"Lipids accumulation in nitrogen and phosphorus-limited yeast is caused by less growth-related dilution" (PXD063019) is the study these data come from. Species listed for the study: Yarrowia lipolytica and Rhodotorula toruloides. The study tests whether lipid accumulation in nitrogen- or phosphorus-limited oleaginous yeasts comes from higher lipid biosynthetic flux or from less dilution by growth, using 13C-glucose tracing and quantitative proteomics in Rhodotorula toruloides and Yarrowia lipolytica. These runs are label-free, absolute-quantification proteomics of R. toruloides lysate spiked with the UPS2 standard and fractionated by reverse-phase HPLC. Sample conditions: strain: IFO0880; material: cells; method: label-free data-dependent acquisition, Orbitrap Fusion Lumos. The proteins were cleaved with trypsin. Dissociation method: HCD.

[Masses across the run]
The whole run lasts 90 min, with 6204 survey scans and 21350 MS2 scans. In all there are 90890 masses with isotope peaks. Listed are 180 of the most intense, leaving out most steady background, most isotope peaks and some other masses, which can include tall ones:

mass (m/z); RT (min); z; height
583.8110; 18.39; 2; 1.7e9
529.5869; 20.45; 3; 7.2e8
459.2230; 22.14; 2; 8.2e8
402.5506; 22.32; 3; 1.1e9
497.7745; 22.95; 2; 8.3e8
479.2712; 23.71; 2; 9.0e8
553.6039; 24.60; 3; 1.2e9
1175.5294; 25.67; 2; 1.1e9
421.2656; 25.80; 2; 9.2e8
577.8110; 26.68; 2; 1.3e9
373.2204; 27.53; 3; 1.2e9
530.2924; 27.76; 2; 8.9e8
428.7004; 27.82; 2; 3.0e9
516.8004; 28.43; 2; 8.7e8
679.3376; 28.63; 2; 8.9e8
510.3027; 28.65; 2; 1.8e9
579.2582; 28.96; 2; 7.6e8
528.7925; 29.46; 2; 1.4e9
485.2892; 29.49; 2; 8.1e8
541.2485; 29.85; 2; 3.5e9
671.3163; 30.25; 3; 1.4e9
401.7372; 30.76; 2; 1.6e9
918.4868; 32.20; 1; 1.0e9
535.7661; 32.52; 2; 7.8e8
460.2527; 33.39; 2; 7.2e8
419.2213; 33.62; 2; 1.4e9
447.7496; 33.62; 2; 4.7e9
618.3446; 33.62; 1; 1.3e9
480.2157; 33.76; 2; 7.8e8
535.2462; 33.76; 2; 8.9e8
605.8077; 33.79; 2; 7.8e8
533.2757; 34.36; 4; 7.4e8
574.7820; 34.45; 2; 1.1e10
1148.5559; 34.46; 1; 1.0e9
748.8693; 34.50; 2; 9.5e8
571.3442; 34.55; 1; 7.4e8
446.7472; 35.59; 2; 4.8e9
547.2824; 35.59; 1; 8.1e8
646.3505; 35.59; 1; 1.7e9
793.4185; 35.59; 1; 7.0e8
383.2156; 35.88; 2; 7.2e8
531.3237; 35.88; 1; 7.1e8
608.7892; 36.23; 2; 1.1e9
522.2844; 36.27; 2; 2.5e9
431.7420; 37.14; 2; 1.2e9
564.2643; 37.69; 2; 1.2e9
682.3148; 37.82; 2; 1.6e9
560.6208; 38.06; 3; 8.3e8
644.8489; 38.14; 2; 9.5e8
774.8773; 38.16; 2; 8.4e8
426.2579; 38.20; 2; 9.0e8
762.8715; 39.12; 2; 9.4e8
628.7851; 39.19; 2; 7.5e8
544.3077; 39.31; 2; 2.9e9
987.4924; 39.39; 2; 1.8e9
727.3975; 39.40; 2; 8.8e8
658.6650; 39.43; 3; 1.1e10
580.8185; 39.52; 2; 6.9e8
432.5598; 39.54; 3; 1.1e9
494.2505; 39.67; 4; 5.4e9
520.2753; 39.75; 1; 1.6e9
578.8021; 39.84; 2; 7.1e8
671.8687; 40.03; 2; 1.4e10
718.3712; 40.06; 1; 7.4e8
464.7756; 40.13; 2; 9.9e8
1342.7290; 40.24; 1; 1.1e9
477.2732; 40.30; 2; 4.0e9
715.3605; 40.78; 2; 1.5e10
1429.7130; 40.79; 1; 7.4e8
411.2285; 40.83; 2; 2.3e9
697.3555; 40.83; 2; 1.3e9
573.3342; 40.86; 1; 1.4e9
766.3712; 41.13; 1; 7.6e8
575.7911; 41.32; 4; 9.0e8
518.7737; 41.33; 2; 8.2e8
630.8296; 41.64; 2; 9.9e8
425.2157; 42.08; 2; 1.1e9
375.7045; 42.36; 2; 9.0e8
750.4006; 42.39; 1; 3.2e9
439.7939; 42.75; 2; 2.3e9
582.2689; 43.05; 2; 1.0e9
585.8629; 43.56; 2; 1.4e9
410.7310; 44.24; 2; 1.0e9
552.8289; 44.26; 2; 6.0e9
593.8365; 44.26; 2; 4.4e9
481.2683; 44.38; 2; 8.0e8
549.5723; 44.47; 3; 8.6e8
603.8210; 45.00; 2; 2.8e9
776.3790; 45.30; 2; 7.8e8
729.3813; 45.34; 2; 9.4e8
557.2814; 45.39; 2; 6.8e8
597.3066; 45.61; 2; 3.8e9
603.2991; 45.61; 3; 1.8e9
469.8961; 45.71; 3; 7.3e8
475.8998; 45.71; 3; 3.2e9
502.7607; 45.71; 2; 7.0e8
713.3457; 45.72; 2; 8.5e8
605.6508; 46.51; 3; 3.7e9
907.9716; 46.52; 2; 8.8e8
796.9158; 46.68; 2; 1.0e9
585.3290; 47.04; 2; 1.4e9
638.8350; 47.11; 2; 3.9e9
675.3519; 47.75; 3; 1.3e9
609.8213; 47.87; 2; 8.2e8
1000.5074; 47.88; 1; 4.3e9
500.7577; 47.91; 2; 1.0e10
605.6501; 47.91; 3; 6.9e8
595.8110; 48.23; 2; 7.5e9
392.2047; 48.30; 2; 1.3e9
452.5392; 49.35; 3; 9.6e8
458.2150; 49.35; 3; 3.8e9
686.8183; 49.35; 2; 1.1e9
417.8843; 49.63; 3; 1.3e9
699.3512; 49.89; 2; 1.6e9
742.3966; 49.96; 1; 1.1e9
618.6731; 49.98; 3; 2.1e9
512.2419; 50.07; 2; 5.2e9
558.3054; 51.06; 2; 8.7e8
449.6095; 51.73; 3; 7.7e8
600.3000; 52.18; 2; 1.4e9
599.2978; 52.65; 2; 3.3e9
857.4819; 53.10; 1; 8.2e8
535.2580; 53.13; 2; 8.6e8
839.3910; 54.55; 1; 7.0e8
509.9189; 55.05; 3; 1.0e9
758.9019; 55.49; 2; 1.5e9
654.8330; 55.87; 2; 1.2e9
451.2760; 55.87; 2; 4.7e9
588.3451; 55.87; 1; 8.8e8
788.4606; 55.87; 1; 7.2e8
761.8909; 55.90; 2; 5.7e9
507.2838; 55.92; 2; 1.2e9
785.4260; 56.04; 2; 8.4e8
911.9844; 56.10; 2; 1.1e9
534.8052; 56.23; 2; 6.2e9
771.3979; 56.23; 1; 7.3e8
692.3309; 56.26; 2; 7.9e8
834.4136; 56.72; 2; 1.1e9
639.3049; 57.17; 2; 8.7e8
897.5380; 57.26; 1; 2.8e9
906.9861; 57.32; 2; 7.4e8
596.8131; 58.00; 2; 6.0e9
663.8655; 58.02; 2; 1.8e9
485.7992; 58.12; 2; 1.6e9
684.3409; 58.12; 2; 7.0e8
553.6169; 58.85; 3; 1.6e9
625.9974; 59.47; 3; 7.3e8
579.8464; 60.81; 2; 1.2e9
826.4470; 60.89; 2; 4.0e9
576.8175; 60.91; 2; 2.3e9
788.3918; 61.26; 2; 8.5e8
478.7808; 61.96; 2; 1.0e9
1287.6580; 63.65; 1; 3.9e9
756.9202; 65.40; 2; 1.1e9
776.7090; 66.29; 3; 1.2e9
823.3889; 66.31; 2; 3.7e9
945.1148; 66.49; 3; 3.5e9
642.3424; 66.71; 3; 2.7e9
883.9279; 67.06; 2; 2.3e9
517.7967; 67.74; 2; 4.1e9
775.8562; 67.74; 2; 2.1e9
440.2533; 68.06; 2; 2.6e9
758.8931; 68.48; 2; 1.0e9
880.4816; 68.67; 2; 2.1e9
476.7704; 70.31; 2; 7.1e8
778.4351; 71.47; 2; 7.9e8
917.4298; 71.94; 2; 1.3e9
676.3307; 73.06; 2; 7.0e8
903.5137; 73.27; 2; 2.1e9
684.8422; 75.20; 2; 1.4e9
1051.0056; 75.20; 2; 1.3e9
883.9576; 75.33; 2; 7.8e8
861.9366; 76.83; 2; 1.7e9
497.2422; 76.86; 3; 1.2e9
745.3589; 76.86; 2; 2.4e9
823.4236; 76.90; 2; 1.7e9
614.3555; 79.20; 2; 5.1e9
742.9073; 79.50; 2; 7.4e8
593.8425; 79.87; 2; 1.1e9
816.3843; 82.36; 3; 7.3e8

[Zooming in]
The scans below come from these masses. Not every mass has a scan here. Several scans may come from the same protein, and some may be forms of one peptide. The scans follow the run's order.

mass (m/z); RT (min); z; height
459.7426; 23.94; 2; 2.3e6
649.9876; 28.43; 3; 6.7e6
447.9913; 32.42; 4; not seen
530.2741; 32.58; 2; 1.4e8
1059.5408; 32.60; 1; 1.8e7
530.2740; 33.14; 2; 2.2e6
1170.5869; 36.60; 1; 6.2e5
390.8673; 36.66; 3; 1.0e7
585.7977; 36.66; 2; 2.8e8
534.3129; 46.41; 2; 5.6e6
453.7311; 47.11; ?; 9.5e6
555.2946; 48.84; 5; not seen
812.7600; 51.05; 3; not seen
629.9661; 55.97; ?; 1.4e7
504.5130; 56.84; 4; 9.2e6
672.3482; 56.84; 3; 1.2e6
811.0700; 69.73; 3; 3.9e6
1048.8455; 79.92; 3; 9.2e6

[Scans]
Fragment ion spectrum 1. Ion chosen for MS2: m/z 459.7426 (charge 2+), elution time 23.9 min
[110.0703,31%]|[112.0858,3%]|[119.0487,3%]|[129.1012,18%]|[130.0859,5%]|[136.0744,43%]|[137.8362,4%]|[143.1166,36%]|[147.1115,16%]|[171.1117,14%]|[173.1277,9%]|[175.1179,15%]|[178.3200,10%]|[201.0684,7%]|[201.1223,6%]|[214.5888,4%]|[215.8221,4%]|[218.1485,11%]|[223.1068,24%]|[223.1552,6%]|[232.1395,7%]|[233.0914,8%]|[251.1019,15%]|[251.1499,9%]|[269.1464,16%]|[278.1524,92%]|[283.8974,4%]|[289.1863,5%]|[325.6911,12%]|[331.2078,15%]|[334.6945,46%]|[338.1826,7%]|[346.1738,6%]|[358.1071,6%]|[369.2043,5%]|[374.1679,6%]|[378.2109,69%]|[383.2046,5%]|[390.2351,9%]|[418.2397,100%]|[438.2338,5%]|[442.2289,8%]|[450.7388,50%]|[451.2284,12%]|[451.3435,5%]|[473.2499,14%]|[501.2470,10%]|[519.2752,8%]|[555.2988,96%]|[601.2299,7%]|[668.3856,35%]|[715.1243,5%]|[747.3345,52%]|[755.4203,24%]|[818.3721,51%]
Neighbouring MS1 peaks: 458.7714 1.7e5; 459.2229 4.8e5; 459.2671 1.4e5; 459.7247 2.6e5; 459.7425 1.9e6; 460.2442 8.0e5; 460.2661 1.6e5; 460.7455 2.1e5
Likeliest peptide: YSLHSVGR [0.99]
Annotated peaks: 110.0703 is immonium H, 112.0858 is immonium R-NH3, 136.0744 is immonium Y, 173.1277 is internal SL-CO, 175.1179 is y1, 201.1223 is internal SL, 223.1068 is a2, 223.1552 is internal LH-CO, 232.1395 is y2, 233.0914 is b2-H2O, 251.1019 is b2, 251.1499 is internal LH, 269.1464 is y5-H2O(2+), 278.1524 is y5(2+), 325.6911 is y6-H2O(2+), 331.2078 is y3, 334.6945 is y6(2+), 338.1826 is internal SLH, 346.1738 is b3-H2O, 369.2043 is y7-H2O(2+), 378.2109 is y7(2+), 418.2397 is y4, 450.7388 is prec-H2O(2+), 451.2284 is prec-NH3(2+), 473.2499 is a4, 501.2470 is b4, 555.2988 is y5, 668.3856 is y6, 755.4203 is y7

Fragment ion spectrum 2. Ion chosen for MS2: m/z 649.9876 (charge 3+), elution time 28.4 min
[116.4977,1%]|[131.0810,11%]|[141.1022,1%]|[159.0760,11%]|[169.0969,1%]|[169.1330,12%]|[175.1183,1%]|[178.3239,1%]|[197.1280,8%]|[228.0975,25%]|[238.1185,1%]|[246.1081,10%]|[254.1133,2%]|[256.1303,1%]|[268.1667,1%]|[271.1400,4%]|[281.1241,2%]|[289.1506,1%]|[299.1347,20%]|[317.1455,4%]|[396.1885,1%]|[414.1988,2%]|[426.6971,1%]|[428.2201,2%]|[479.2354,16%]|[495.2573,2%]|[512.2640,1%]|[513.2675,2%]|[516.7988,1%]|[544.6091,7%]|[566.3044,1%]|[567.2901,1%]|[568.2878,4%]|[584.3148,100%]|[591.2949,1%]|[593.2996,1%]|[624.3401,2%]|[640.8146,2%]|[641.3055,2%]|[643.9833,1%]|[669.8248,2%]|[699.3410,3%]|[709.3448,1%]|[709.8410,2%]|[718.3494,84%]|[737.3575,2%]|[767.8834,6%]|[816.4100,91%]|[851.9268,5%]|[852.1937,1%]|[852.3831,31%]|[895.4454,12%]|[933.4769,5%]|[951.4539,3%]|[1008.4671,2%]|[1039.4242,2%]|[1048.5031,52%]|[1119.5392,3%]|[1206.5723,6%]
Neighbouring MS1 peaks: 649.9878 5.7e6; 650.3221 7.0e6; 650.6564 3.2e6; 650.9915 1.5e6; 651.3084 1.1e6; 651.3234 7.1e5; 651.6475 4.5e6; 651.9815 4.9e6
Likeliest peptide: SASAPVPSSRPPDDPPQSR [0.99]
Annotated peaks: 131.0810 is a2, 141.1022 is internal AP-CO, 159.0760 is b2, 169.0969 is internal AP, 169.1330 is internal PV-CO, 175.1183 is y1, 197.1280 is internal PV, 228.0975 is b3-H2O, 238.1185 is internal SAP-H2O, 246.1081 is b3, 256.1303 is internal SAP, 268.1667 is internal APV, 289.1506 is a4, 299.1347 is b4-H2O, 317.1455 is b4, 396.1885 is b5-H2O, 414.1988 is b5, 495.2573 is b6-H2O, 513.2675 is b6, 566.3044 is y5-H2O, 567.2901 is y5-NH3, 568.2878 is y16(3+), 584.3148 is y5, 643.9833 is prec-H2O(3+), 669.8248 is y12(2+), 699.3410 is y6, 709.3448 is y13-H2O(2+), 709.8410 is y13-NH3(2+), 718.3494 is y13(2+), 767.8834 is y14(2+), 816.4100 is y15(2+), 851.9268 is y16(2+), 895.4454 is y17(2+), 1008.4671 is y9

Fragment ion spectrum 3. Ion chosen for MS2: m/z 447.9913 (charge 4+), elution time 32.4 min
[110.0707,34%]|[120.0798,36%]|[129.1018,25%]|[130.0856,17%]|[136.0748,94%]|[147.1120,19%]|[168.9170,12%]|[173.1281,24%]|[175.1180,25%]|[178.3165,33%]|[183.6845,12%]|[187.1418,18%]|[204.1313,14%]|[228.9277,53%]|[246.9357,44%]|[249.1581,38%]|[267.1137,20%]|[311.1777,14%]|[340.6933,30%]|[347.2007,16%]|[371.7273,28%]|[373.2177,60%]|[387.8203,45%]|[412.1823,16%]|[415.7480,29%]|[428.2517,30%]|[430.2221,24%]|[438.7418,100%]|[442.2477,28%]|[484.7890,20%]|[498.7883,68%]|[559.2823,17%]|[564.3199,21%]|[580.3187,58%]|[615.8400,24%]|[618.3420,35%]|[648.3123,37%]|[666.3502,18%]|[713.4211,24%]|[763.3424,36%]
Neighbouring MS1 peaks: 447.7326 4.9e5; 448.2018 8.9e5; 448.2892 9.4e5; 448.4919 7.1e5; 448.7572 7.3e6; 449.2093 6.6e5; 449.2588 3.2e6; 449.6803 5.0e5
Likeliest peptide: RRQQGASVLYAADPTR [0.90]
Annotated peaks: 136.0748 is immonium Y, 175.1180 is y1, 373.2177 is y3, 442.2477 is b8(2+), 498.7883 is b9(2+), 559.2823 is y5, 580.3187 is b10(2+), 615.8400 is b11(2+)

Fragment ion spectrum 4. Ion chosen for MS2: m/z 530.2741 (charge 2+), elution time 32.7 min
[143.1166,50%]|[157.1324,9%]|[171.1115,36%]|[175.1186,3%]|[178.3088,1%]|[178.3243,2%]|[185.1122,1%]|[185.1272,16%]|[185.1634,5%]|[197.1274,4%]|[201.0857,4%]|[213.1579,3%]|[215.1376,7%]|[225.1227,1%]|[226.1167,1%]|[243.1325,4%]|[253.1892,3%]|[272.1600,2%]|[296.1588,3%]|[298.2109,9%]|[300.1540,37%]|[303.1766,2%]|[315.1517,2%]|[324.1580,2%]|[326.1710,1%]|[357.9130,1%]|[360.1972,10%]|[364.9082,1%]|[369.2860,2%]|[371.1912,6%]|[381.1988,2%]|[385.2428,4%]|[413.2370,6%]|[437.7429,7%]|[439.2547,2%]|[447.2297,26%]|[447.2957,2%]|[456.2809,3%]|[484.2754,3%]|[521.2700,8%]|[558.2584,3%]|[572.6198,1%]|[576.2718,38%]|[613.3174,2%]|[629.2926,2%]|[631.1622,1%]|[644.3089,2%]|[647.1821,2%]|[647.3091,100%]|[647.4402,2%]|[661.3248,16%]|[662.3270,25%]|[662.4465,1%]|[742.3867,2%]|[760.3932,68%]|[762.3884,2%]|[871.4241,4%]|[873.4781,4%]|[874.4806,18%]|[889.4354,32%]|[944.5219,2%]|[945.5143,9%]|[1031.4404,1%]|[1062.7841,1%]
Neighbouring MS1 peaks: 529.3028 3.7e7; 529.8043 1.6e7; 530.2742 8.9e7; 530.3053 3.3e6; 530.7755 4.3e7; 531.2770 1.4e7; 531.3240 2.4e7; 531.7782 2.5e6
Likeliest peptide: GLEIAESGQR [0.99]
Annotated peaks: 143.1166 is a2, 157.1324 is internal IA-CO, 171.1115 is b2, 175.1186 is y1, 185.1272 is internal IA, 201.0857 is internal AE, 215.1376 is internal LE-CO, 225.1227 is internal LE-H2O, 243.1325 is internal LE, 272.1600 is a3, 300.1540 is b3, 303.1766 is y2, 315.1517 is y6-H2O(2+), 324.1580 is y6(2+), 360.1972 is y3, 385.2428 is a4, 413.2370 is b4, 447.2297 is y4, 456.2809 is a5, 484.2754 is b5, 521.2700 is prec-H2O(2+), 558.2584 is y5-H2O, 576.2718 is y5, 613.3174 is b6, 629.2926 is y6-H2O, 647.3091 is y6, 742.3867 is y7-H2O, 760.3932 is y7, 871.4241 is y8-H2O, 889.4354 is y8

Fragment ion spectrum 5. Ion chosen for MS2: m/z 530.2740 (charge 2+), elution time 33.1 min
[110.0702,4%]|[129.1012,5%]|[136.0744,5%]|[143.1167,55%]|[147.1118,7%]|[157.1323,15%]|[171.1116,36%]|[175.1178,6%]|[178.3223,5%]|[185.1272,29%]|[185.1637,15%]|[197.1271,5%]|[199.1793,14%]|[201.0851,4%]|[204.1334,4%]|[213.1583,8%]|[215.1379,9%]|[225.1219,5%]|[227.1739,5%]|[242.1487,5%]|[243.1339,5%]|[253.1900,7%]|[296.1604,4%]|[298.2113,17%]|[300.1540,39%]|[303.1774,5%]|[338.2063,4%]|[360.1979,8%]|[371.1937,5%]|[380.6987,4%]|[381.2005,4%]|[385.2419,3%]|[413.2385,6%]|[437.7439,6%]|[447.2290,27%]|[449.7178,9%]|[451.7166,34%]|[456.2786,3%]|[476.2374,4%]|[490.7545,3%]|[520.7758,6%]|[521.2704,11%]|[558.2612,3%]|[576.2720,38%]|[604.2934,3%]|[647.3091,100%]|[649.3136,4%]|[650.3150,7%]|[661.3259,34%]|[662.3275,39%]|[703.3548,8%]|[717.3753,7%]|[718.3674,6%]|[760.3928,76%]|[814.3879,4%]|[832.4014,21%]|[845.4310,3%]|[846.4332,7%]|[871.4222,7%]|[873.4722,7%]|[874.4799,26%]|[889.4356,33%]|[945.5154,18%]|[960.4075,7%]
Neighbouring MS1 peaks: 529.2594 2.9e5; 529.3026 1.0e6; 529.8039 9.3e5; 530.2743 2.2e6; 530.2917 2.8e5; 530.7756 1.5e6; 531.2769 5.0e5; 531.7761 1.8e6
The same precursor as scan 4 and at about the same time. The peaks in common include scan 4's y1, y2, y3, y4, y5, y6, y7 and y8.
Likeliest peptide: GLEIAESGQR [0.99]
Annotated peaks: 143.1167 is a2, 157.1323 is internal IA-CO, 171.1116 is b2, 175.1178 is y1, 185.1272 is internal IA, 201.0851 is internal AE, 215.1379 is internal LE-CO, 225.1219 is internal LE-H2O, 243.1339 is internal LE, 300.1540 is b3, 303.1774 is y2, 360.1979 is y3, 380.6987 is y7(2+), 385.2419 is a4, 413.2385 is b4, 447.2290 is y4, 521.2704 is prec-H2O(2+), 558.2612 is y5-H2O, 576.2720 is y5, 647.3091 is y6, 760.3928 is y7, 871.4222 is y8-H2O, 889.4356 is y8

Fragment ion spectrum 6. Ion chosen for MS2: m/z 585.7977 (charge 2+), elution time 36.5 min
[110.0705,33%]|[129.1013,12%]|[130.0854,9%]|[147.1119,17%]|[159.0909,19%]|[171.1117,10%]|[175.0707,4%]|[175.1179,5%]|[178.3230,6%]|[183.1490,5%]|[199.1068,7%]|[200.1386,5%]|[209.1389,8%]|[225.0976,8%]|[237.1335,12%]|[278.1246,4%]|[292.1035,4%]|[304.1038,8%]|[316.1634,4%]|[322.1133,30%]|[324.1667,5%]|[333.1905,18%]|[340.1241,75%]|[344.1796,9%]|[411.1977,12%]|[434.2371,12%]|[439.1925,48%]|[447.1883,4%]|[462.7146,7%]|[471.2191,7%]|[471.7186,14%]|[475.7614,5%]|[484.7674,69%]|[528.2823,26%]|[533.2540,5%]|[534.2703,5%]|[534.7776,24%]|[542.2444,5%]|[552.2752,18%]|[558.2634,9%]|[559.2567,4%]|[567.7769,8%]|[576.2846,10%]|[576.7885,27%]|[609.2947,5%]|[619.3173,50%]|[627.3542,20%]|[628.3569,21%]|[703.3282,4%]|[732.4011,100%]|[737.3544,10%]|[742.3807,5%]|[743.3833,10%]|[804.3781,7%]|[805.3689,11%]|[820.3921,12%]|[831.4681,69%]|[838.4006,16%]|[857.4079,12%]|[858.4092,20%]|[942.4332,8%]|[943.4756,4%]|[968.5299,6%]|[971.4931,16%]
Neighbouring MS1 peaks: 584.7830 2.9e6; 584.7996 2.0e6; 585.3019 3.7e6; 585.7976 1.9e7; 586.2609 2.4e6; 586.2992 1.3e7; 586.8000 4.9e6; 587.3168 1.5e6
Likeliest peptide: DSHVLGQTWK [0.99]
Annotated peaks: 110.0705 is immonium H, 129.1013 is y1-H2O, 130.0854 is y1-NH3, 147.1119 is y1, 159.0909 is immonium W, 171.1117 is internal LG, 175.0707 is a2, 209.1389 is internal HV-CO, 225.0976 is internal SH, 237.1335 is internal HV, 316.1634 is y2-NH3, 322.1133 is b3-H2O, 324.1667 is internal SHV, 333.1905 is y2, 340.1241 is b3, 411.1977 is a4, 434.2371 is y3, 439.1925 is b4, 475.7614 is y8-H2O(2+), 484.7674 is y8(2+), 528.2823 is y9(2+), 534.2703 is b5-H2O, 552.2752 is b5, 576.7885 is prec-H2O(2+), 609.2947 is b6, 619.3173 is y5, 732.4011 is y6, 737.3544 is b7, 820.3921 is b8-H2O, 831.4681 is y7, 838.4006 is b8, 968.5299 is y8

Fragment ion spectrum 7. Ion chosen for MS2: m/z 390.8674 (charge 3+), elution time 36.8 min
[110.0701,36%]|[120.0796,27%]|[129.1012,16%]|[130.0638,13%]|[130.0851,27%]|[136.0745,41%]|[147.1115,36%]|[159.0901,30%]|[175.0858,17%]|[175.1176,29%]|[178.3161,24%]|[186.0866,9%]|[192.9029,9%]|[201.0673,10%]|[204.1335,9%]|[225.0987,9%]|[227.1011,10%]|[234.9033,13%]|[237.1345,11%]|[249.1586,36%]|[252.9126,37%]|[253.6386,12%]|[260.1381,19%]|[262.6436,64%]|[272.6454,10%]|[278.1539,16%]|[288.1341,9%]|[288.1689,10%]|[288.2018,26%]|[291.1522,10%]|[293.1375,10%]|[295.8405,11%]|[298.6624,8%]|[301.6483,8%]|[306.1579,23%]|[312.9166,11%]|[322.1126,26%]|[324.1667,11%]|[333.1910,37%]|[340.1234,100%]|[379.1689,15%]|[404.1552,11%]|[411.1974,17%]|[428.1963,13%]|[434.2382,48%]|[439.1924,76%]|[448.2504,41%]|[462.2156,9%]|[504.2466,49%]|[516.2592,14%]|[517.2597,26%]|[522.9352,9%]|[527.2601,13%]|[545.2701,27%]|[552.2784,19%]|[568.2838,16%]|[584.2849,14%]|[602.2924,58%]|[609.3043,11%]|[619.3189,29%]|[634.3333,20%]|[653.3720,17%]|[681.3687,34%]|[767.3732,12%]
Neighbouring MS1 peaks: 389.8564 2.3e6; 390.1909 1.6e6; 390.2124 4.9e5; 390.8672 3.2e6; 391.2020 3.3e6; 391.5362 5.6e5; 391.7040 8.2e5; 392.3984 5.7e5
The same neutral mass as scan 6, in a different charge state and at about the same time. The peaks in common include that scan's b3, b4, b5, b6, y1, y2, y3 and y5.
Likeliest peptide: DSHVLGQTWK [0.99]
Annotated peaks: 110.0701 is immonium H, 129.1012 is y1-H2O, 130.0851 is y1-NH3, 147.1115 is y1, 159.0901 is immonium W, 186.0866 is internal GQ, 225.0987 is internal SH, 237.1345 is internal HV, 260.1381 is internal TW-CO, 272.6454 is y4-H2O(2+), 288.1341 is internal TW, 301.6483 is y5-NH3(2+), 306.1579 is internal SHV-H2O, 322.1126 is b3-H2O, 324.1667 is internal SHV, 333.1910 is y2, 340.1234 is b3, 411.1974 is b8-NH3(2+), 434.2382 is y3, 439.1924 is b4, 545.2701 is y4-NH3, 552.2784 is b5, 602.2924 is y5-NH3, 609.3043 is b6, 619.3189 is y5

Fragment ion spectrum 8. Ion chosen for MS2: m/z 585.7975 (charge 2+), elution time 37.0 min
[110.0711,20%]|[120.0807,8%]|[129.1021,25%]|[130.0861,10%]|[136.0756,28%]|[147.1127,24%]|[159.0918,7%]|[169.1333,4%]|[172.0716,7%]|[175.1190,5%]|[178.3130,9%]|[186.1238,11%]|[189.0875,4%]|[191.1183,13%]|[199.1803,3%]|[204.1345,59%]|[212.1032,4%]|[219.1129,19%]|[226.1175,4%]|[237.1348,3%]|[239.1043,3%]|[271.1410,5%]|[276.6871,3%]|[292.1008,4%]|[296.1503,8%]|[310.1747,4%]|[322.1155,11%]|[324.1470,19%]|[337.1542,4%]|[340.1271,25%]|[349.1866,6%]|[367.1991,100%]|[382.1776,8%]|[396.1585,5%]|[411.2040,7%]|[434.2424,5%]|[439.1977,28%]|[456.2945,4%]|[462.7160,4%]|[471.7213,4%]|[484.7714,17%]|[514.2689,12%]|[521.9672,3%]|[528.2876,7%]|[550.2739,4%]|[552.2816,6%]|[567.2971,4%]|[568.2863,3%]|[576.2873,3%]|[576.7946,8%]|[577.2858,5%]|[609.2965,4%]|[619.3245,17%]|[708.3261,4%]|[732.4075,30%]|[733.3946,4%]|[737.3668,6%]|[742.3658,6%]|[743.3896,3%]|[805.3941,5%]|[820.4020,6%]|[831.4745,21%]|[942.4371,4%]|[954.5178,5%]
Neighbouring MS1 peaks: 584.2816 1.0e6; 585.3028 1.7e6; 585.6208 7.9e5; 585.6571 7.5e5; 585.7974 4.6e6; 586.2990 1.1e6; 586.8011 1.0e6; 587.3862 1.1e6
The same neutral mass as scan 7, at another charge and at about the same time. Recurring here: scan 7's b3, b4, b5, b6, y1, y3 and y5.
Likeliest peptide: DSHVLGQTWK [0.99]
Annotated peaks: 110.0711 is immonium H, 129.1021 is y1-H2O, 130.0861 is y1-NH3, 147.1127 is y1, 159.0918 is immonium W, 296.1503 is b6-H2O(2+), 322.1155 is b3-H2O, 340.1271 is b3, 411.2040 is a4, 434.2424 is y3, 439.1977 is b4, 484.7714 is y8(2+), 528.2876 is y9(2+), 552.2816 is b5, 576.7946 is prec-H2O(2+), 577.2858 is prec-NH3(2+), 609.2965 is b6, 619.3245 is y5, 732.4075 is y6, 737.3668 is b7, 820.4020 is b8-H2O, 831.4745 is y7

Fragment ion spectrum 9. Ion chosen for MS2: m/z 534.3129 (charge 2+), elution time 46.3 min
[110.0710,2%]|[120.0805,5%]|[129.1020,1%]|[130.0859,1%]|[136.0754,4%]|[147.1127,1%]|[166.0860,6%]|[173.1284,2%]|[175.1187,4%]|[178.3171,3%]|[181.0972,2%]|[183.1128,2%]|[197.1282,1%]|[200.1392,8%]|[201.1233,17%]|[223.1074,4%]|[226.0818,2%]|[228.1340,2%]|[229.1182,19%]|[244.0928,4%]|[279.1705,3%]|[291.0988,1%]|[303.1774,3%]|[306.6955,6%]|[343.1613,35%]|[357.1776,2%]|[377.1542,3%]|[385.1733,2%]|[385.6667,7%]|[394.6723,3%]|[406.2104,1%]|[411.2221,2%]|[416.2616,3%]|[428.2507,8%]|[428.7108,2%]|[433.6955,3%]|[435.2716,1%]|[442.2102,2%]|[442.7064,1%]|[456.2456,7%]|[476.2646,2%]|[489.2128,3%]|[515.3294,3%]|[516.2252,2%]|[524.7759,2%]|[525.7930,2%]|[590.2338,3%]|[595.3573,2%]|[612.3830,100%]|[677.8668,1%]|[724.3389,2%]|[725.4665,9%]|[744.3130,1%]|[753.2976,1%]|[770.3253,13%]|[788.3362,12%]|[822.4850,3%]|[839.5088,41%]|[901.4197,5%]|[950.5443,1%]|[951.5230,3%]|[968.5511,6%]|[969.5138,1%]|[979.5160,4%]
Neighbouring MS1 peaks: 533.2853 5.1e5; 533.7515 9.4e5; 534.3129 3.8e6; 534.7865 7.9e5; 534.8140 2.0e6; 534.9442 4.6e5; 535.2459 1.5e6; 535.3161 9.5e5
Likeliest peptide: VENLPVIQR [0.99]
Annotated peaks: 175.1187 is y1, 197.1282 is internal PV, 200.1392 is internal NL-CO, 201.1233 is a2, 226.0818 is internal EN-H2O, 228.1340 is internal NL, 229.1182 is b2, 244.0928 is internal EN, 303.1774 is y2, 306.6955 is y5(2+), 343.1613 is b3, 357.1776 is internal ENL, 416.2616 is y3, 428.2507 is a4, 456.2456 is b4, 476.2646 is y8-NH3(2+), 515.3294 is y4, 595.3573 is y5-NH3, 612.3830 is y5, 725.4665 is y6, 822.4850 is y7-NH3, 839.5088 is y7, 950.5443 is y8-H2O, 951.5230 is y8-NH3, 968.5511 is y8

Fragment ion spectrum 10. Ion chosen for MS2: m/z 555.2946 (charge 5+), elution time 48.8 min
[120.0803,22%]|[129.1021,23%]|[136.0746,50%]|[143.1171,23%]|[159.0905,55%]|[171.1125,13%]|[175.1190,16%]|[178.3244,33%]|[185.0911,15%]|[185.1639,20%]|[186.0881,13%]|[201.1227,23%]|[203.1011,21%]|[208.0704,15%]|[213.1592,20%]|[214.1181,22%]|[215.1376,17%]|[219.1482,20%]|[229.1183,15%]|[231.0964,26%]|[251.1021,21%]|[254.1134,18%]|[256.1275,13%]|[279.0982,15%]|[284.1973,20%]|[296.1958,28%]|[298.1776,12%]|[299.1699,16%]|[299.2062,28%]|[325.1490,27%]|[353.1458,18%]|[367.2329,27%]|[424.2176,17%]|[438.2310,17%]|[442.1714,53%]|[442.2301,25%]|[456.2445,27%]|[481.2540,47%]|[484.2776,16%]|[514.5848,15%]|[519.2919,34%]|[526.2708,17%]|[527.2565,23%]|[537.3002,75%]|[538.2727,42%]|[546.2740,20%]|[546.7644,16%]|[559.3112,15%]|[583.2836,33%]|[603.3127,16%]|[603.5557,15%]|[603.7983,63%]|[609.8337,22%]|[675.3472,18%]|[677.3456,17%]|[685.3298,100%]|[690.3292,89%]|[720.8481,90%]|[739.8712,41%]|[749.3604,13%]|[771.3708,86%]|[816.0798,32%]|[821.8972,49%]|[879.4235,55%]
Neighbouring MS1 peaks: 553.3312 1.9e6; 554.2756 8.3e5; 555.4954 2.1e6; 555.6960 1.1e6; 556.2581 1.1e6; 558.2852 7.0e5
Likeliest peptide: VGGIAVRPPPSVTTAYMNPHPGQNRR [0.90]
Annotated peaks: 129.1021 is a2, 136.0746 is immonium Y, 175.1190 is y1, 214.1181 is b3, 284.1973 is internal IAV, 299.1699 is internal GGIA, 424.2176 is y7-NH3(2+), 481.2540 is y8(2+), 514.5848 is y13(3+), 538.2727 is y9(2+), 603.7983 is y10(2+), 685.3298 is y11(2+), 720.8481 is y12(2+), 771.3708 is y13(2+), 816.0798 is y22(3+), 821.8972 is y14(2+)

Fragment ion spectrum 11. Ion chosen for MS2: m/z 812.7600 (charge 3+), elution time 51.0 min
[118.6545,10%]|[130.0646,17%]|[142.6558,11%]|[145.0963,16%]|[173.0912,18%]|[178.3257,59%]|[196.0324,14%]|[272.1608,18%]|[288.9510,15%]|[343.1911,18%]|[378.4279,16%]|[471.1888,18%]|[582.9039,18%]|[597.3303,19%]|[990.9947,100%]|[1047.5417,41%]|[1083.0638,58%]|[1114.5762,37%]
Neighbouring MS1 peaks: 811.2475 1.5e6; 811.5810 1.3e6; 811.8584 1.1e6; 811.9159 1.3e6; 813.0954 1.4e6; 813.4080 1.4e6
Likeliest peptide: TAVALGLVNSTHASPSASSPTTAAPK [0.60]
Annotated peaks: 145.0963 is a2, 173.0912 is b2, 272.1608 is b3, 343.1911 is b4, 990.9947 is y21(2+), 1047.5417 is y22(2+), 1083.0638 is y23(2+), 1114.5762 is y12

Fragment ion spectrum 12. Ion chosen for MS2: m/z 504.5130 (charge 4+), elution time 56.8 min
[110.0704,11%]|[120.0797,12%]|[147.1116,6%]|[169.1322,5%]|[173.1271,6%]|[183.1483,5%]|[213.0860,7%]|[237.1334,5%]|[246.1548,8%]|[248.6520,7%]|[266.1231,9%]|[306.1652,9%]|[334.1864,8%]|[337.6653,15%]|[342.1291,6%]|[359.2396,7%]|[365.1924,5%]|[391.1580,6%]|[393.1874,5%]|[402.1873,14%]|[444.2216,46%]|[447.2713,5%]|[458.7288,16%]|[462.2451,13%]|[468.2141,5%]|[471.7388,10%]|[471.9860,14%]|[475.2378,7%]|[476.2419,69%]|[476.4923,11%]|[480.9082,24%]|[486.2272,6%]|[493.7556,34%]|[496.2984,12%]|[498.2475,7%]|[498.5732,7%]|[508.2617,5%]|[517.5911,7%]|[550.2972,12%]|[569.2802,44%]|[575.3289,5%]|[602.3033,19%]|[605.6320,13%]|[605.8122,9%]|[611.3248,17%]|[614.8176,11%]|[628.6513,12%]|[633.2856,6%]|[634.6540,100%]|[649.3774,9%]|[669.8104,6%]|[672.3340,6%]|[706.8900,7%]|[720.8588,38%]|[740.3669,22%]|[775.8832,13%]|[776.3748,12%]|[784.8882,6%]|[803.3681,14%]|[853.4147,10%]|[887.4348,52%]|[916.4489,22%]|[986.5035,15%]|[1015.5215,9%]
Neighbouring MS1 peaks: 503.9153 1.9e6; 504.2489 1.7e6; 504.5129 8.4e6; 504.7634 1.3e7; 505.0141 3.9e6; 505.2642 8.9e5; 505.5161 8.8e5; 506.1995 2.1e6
Likeliest peptide: LPVHQPDELVFEDHIAR [0.99]
Annotated peaks: 110.0704 is immonium H, 120.0797 is immonium F, 183.1483 is a2, 213.0860 is internal PD, 237.1334 is internal VH, 246.1548 is y2, 248.6520 is y4(2+), 266.1231 is internal HQ, 306.1652 is y5(2+), 334.1864 is internal PVH, 342.1291 is internal PDE, 359.2396 is y3, 365.1924 is internal VHQ, 444.2216 is y7(2+), 447.2713 is b4, 458.7288 is b8(2+), 462.2451 is internal PVHQ, 476.2419 is y16(4+), 476.4923 is y16(4+) M+1, 480.9082 is y12(3+), 493.7556 is y8(2+), 496.2984 is y4, 550.2972 is y9(2+), 569.2802 is y14(3+), 575.3289 is b5, 602.3033 is y15(3+), 605.8122 is y10-H2O(2+), 611.3248 is y5, 614.8176 is y10(2+), 634.6540 is y16(3+), 672.3340 is y11(2+), 720.8588 is y12(2+), 740.3669 is y6, 775.8832 is y13-H2O(2+), 776.3748 is y13-NH3(2+), 784.8882 is y13(2+), 853.4147 is y14(2+), 887.4348 is y7, 916.4489 is b8, 986.5035 is y8

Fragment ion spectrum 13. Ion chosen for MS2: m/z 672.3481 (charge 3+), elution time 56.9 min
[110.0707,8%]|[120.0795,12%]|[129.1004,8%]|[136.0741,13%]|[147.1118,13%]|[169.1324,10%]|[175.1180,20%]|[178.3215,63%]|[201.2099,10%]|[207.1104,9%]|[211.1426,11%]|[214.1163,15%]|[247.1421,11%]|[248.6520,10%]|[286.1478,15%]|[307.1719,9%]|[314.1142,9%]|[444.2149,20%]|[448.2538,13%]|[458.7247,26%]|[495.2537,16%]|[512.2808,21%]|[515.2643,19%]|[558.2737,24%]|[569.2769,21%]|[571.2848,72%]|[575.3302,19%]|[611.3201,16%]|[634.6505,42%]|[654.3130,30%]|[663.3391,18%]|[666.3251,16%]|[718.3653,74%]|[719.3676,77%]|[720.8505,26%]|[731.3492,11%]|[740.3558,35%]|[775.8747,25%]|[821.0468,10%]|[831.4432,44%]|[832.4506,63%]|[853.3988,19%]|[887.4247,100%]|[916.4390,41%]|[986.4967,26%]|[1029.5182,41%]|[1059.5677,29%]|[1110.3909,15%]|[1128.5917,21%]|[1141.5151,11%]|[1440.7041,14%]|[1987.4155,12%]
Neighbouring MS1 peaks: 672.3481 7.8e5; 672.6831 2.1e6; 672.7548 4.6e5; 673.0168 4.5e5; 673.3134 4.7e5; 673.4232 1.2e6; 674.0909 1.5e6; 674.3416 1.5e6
Same neutral mass as scan 12, in a different charge state and at about the same time. Recurring here: scan 12's y6, y7, y7(2+), y8, y12(2+), y14(2+), y14(3+) and y16(3+).
Likeliest peptide: LPVHQPDELVFEDHIAR [0.99]
Annotated peaks: 110.0707 is immonium H, 120.0795 is immonium F, 175.1180 is y1, 211.1426 is b2, 248.6520 is y4(2+), 444.2149 is y7(2+), 458.7247 is b8(2+), 515.2643 is b9(2+), 569.2769 is y14(3+), 575.3302 is b5, 611.3201 is y5, 634.6505 is y16(3+), 720.8505 is y12(2+), 740.3558 is y6, 775.8747 is y13-H2O(2+), 853.3988 is y14(2+), 887.4247 is y7, 916.4390 is b8, 986.4967 is y8, 1029.5182 is b9, 1128.5917 is b10, 1440.7041 is y12

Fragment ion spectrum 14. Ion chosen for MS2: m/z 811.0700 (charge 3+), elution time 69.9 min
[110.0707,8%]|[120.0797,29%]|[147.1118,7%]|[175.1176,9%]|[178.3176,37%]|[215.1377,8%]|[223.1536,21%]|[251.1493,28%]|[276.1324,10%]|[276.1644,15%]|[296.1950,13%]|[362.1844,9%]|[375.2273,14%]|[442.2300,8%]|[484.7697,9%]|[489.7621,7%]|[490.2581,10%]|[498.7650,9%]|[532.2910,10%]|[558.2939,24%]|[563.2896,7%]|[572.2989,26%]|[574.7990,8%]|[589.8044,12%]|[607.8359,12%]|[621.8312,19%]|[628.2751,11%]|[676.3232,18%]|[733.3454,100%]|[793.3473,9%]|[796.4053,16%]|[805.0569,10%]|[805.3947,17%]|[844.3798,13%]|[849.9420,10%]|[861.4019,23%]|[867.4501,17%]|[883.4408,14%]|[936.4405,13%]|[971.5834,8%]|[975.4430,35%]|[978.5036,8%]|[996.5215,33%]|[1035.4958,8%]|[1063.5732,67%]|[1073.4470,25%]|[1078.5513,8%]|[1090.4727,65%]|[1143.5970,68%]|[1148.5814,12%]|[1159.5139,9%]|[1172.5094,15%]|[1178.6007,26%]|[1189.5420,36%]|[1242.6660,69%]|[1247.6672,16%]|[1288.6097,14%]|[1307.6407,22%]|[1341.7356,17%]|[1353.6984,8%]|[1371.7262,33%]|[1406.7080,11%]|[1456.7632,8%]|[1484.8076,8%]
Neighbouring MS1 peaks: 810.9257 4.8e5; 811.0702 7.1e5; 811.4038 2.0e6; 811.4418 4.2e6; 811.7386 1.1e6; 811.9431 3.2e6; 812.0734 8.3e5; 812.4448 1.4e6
Likeliest peptide: FQNVGHLSIFVVDNQGGEDVTR [0.99]
Annotated peaks: 110.0707 is immonium H, 120.0797 is immonium F, 175.1176 is y1, 223.1536 is internal HL-CO, 251.1493 is internal HL, 276.1324 is b2, 276.1644 is y2, 362.1844 is a3, 442.2300 is b8(2+), 489.7621 is b9-H2O(2+), 490.2581 is y4, 498.7650 is b9(2+), 563.2896 is b10-H2O(2+), 572.2989 is b10(2+), 621.8312 is b11(2+), 676.3232 is y6, 733.3454 is y7, 796.4053 is b7, 805.0569 is prec-H2O(3+), 805.3947 is prec-NH3(3+), 844.3798 is y8-NH3, 849.9420 is b15(2+), 861.4019 is y8, 883.4408 is b8, 975.4430 is y9, 978.5036 is b9-H2O, 996.5215 is b9, 1073.4470 is y10-NH3, 1078.5513 is y20(2+), 1090.4727 is y10, 1143.5970 is b10, 1172.5094 is y11-NH3, 1189.5420 is y11, 1242.6660 is b11, 1288.6097 is y12, 1341.7356 is b12, 1456.7632 is b13

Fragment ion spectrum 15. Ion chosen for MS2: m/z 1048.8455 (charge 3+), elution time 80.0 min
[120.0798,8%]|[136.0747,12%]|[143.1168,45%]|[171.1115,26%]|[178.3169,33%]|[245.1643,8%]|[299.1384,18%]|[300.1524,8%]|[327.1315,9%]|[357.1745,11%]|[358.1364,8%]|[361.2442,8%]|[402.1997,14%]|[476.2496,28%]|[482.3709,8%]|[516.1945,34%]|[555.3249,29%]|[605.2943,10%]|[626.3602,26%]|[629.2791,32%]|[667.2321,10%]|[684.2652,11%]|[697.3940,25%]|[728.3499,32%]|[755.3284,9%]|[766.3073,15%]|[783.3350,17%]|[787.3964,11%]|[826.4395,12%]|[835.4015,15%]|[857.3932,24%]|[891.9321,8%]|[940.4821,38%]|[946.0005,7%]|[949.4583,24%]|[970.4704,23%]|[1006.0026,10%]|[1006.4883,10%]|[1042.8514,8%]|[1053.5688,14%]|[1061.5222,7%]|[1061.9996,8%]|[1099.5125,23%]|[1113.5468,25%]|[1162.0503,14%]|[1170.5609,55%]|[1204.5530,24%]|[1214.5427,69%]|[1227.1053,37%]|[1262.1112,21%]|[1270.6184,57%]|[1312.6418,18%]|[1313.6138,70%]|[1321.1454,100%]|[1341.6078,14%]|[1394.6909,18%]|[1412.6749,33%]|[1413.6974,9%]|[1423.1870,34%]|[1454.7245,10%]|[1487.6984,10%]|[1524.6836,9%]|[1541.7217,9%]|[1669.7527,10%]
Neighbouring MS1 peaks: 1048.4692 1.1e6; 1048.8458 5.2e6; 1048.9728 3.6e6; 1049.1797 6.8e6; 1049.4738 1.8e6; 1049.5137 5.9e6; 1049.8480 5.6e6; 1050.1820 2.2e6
Likeliest peptide: GLEGFTSLNSQIDLSQIHC[Trioxidation]LNEAAGHTIK [0.90]
Annotated peaks: 120.0798 is immonium F, 143.1168 is a2, 171.1115 is b2, 300.1524 is b3, 357.1745 is b4, 361.2442 is y3, 402.1997 is internal SLNS, 555.3249 is y5, 605.2943 is b6, 626.3602 is y6, 697.3940 is y7, 787.3964 is b8-H2O, 826.4395 is y8, 835.4015 is y15(2+), 891.9321 is y16(2+), 940.4821 is y9, 949.4583 is y17(2+), 1006.0026 is y18(2+), 1006.4883 is b10, 1042.8514 is prec-H2O(3+), 1053.5688 is y10, 1061.5222 is y19-NH3(2+), 1113.5468 is y20(2+), 1162.0503 is y21-NH3(2+), 1170.5609 is y21(2+), 1204.5530 is y11, 1227.1053 is y22(2+), 1262.1112 is y23-NH3(2+), 1270.6184 is y23(2+), 1312.6418 is y24-NH3(2+), 1321.1454 is y24(2+), 1341.6078 is y12, 1394.6909 is y25(2+), 1423.1870 is y26(2+), 1454.7245 is y13, 1487.6984 is y27(2+)

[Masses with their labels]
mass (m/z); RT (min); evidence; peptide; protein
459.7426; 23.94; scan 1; YSLHSVGR; histidine kinase (A0A0K3CCU0)
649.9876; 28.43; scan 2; SASAPVPSSRPPDDPPQSR; histidine kinase (A0A0K3CCU0)
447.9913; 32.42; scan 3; RRQQGASVLYAADPTR; Uncharacterized protein (A0A0K3CPD6)
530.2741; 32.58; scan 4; GLEIAESGQR; Ribose-5-phosphate isomerase (A0A0K3CC83)
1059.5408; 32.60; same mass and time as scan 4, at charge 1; GLEIAESGQR; Ribose-5-phosphate isomerase (A0A0K3CC83)
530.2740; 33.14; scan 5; GLEIAESGQR; Ribose-5-phosphate isomerase (A0A0K3CC83)
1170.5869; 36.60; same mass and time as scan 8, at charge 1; DSHVLGQTWK; Ribose-5-phosphate isomerase (A0A0K3CC83)
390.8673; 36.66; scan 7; DSHVLGQTWK; Ribose-5-phosphate isomerase (A0A0K3CC83)
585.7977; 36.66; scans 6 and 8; DSHVLGQTWK; Ribose-5-phosphate isomerase (A0A0K3CC83)
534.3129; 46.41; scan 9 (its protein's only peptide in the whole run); VENLPVIQR; Glutathione S-transferase (A0A511KEQ5) (rests on one peptide)
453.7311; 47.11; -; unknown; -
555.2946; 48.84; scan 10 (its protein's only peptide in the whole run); VGGIAVRPPPSVTTAYMNPHPGQNRR; BY PROTMAP: gi|472583454|gb|EMS21087.1| RRM domain-containing protein [Rhodosporidium toruloides NP11] gi|647396813|emb|CDR39386.1| RHTO0S04e04610g1_1 [Rhodosporidium toruloides] (A0A0K3CJX6) (rests on one peptide)
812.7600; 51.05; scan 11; TAVALGLVNSTHASPSASSPTTAAPK (uncertain); Uncharacterized protein (A0A0K3CPD6), if the peptide is right
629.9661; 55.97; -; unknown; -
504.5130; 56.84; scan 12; LPVHQPDELVFEDHIAR; histidine kinase (A0A0K3CCU0)
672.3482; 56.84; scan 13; LPVHQPDELVFEDHIAR; histidine kinase (A0A0K3CCU0)
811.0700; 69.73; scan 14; FQNVGHLSIFVVDNQGGEDVTR; BY PROTMAP: gi|472588598|gb|EMS26070.1| thioredoxin family protein [Rhodosporidium toruloides NP11] gi|647396387|emb|CDR38528.1| RHTO0S03e10506g1_1 [Rhodosporidium toruloides] (A0A0K3C4L5)
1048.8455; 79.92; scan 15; GLEGFTSLNSQIDLSQIHC[Trioxidation]LNEAAGHTIK; BY PROTMAP: gi|472588598|gb|EMS26070.1| thioredoxin family protein [Rhodosporidium toruloides NP11] gi|647396387|emb|CDR38528.1| RHTO0S03e10506g1_1 [Rhodosporidium toruloides] (A0A0K3C4L5)

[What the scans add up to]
- Scans 1, 2, 12 and 13: 3 peptides of histidine kinase (FGENESH: predicted gene_5.134, A0A0K3CCU0). These scans cover residues 93-109, 160-167 and 863-881 of its 1025 residues.
- Scans 4, 5, 6, 7 and 8: 2 peptides of Ribose-5-phosphate isomerase (FGENESH: predicted gene_3.472, A0A0K3CC83). These scans cover residues 204-213 and 325-334 of its 335 residues.
- Scans 14 and 15: 2 peptides of BY PROTMAP: gi|472588598|gb|EMS26070.1| thioredoxin family protein [Rhodosporidium toruloides NP11] gi|647396387|emb|CDR38528.1| RHTO0S03e10506g1_1 [Rhodosporidium toruloides] (FGENESH: predicted gene_1.435, A0A0K3C4L5). These scans cover residues 124-152 and 245-266 of its 291 residues.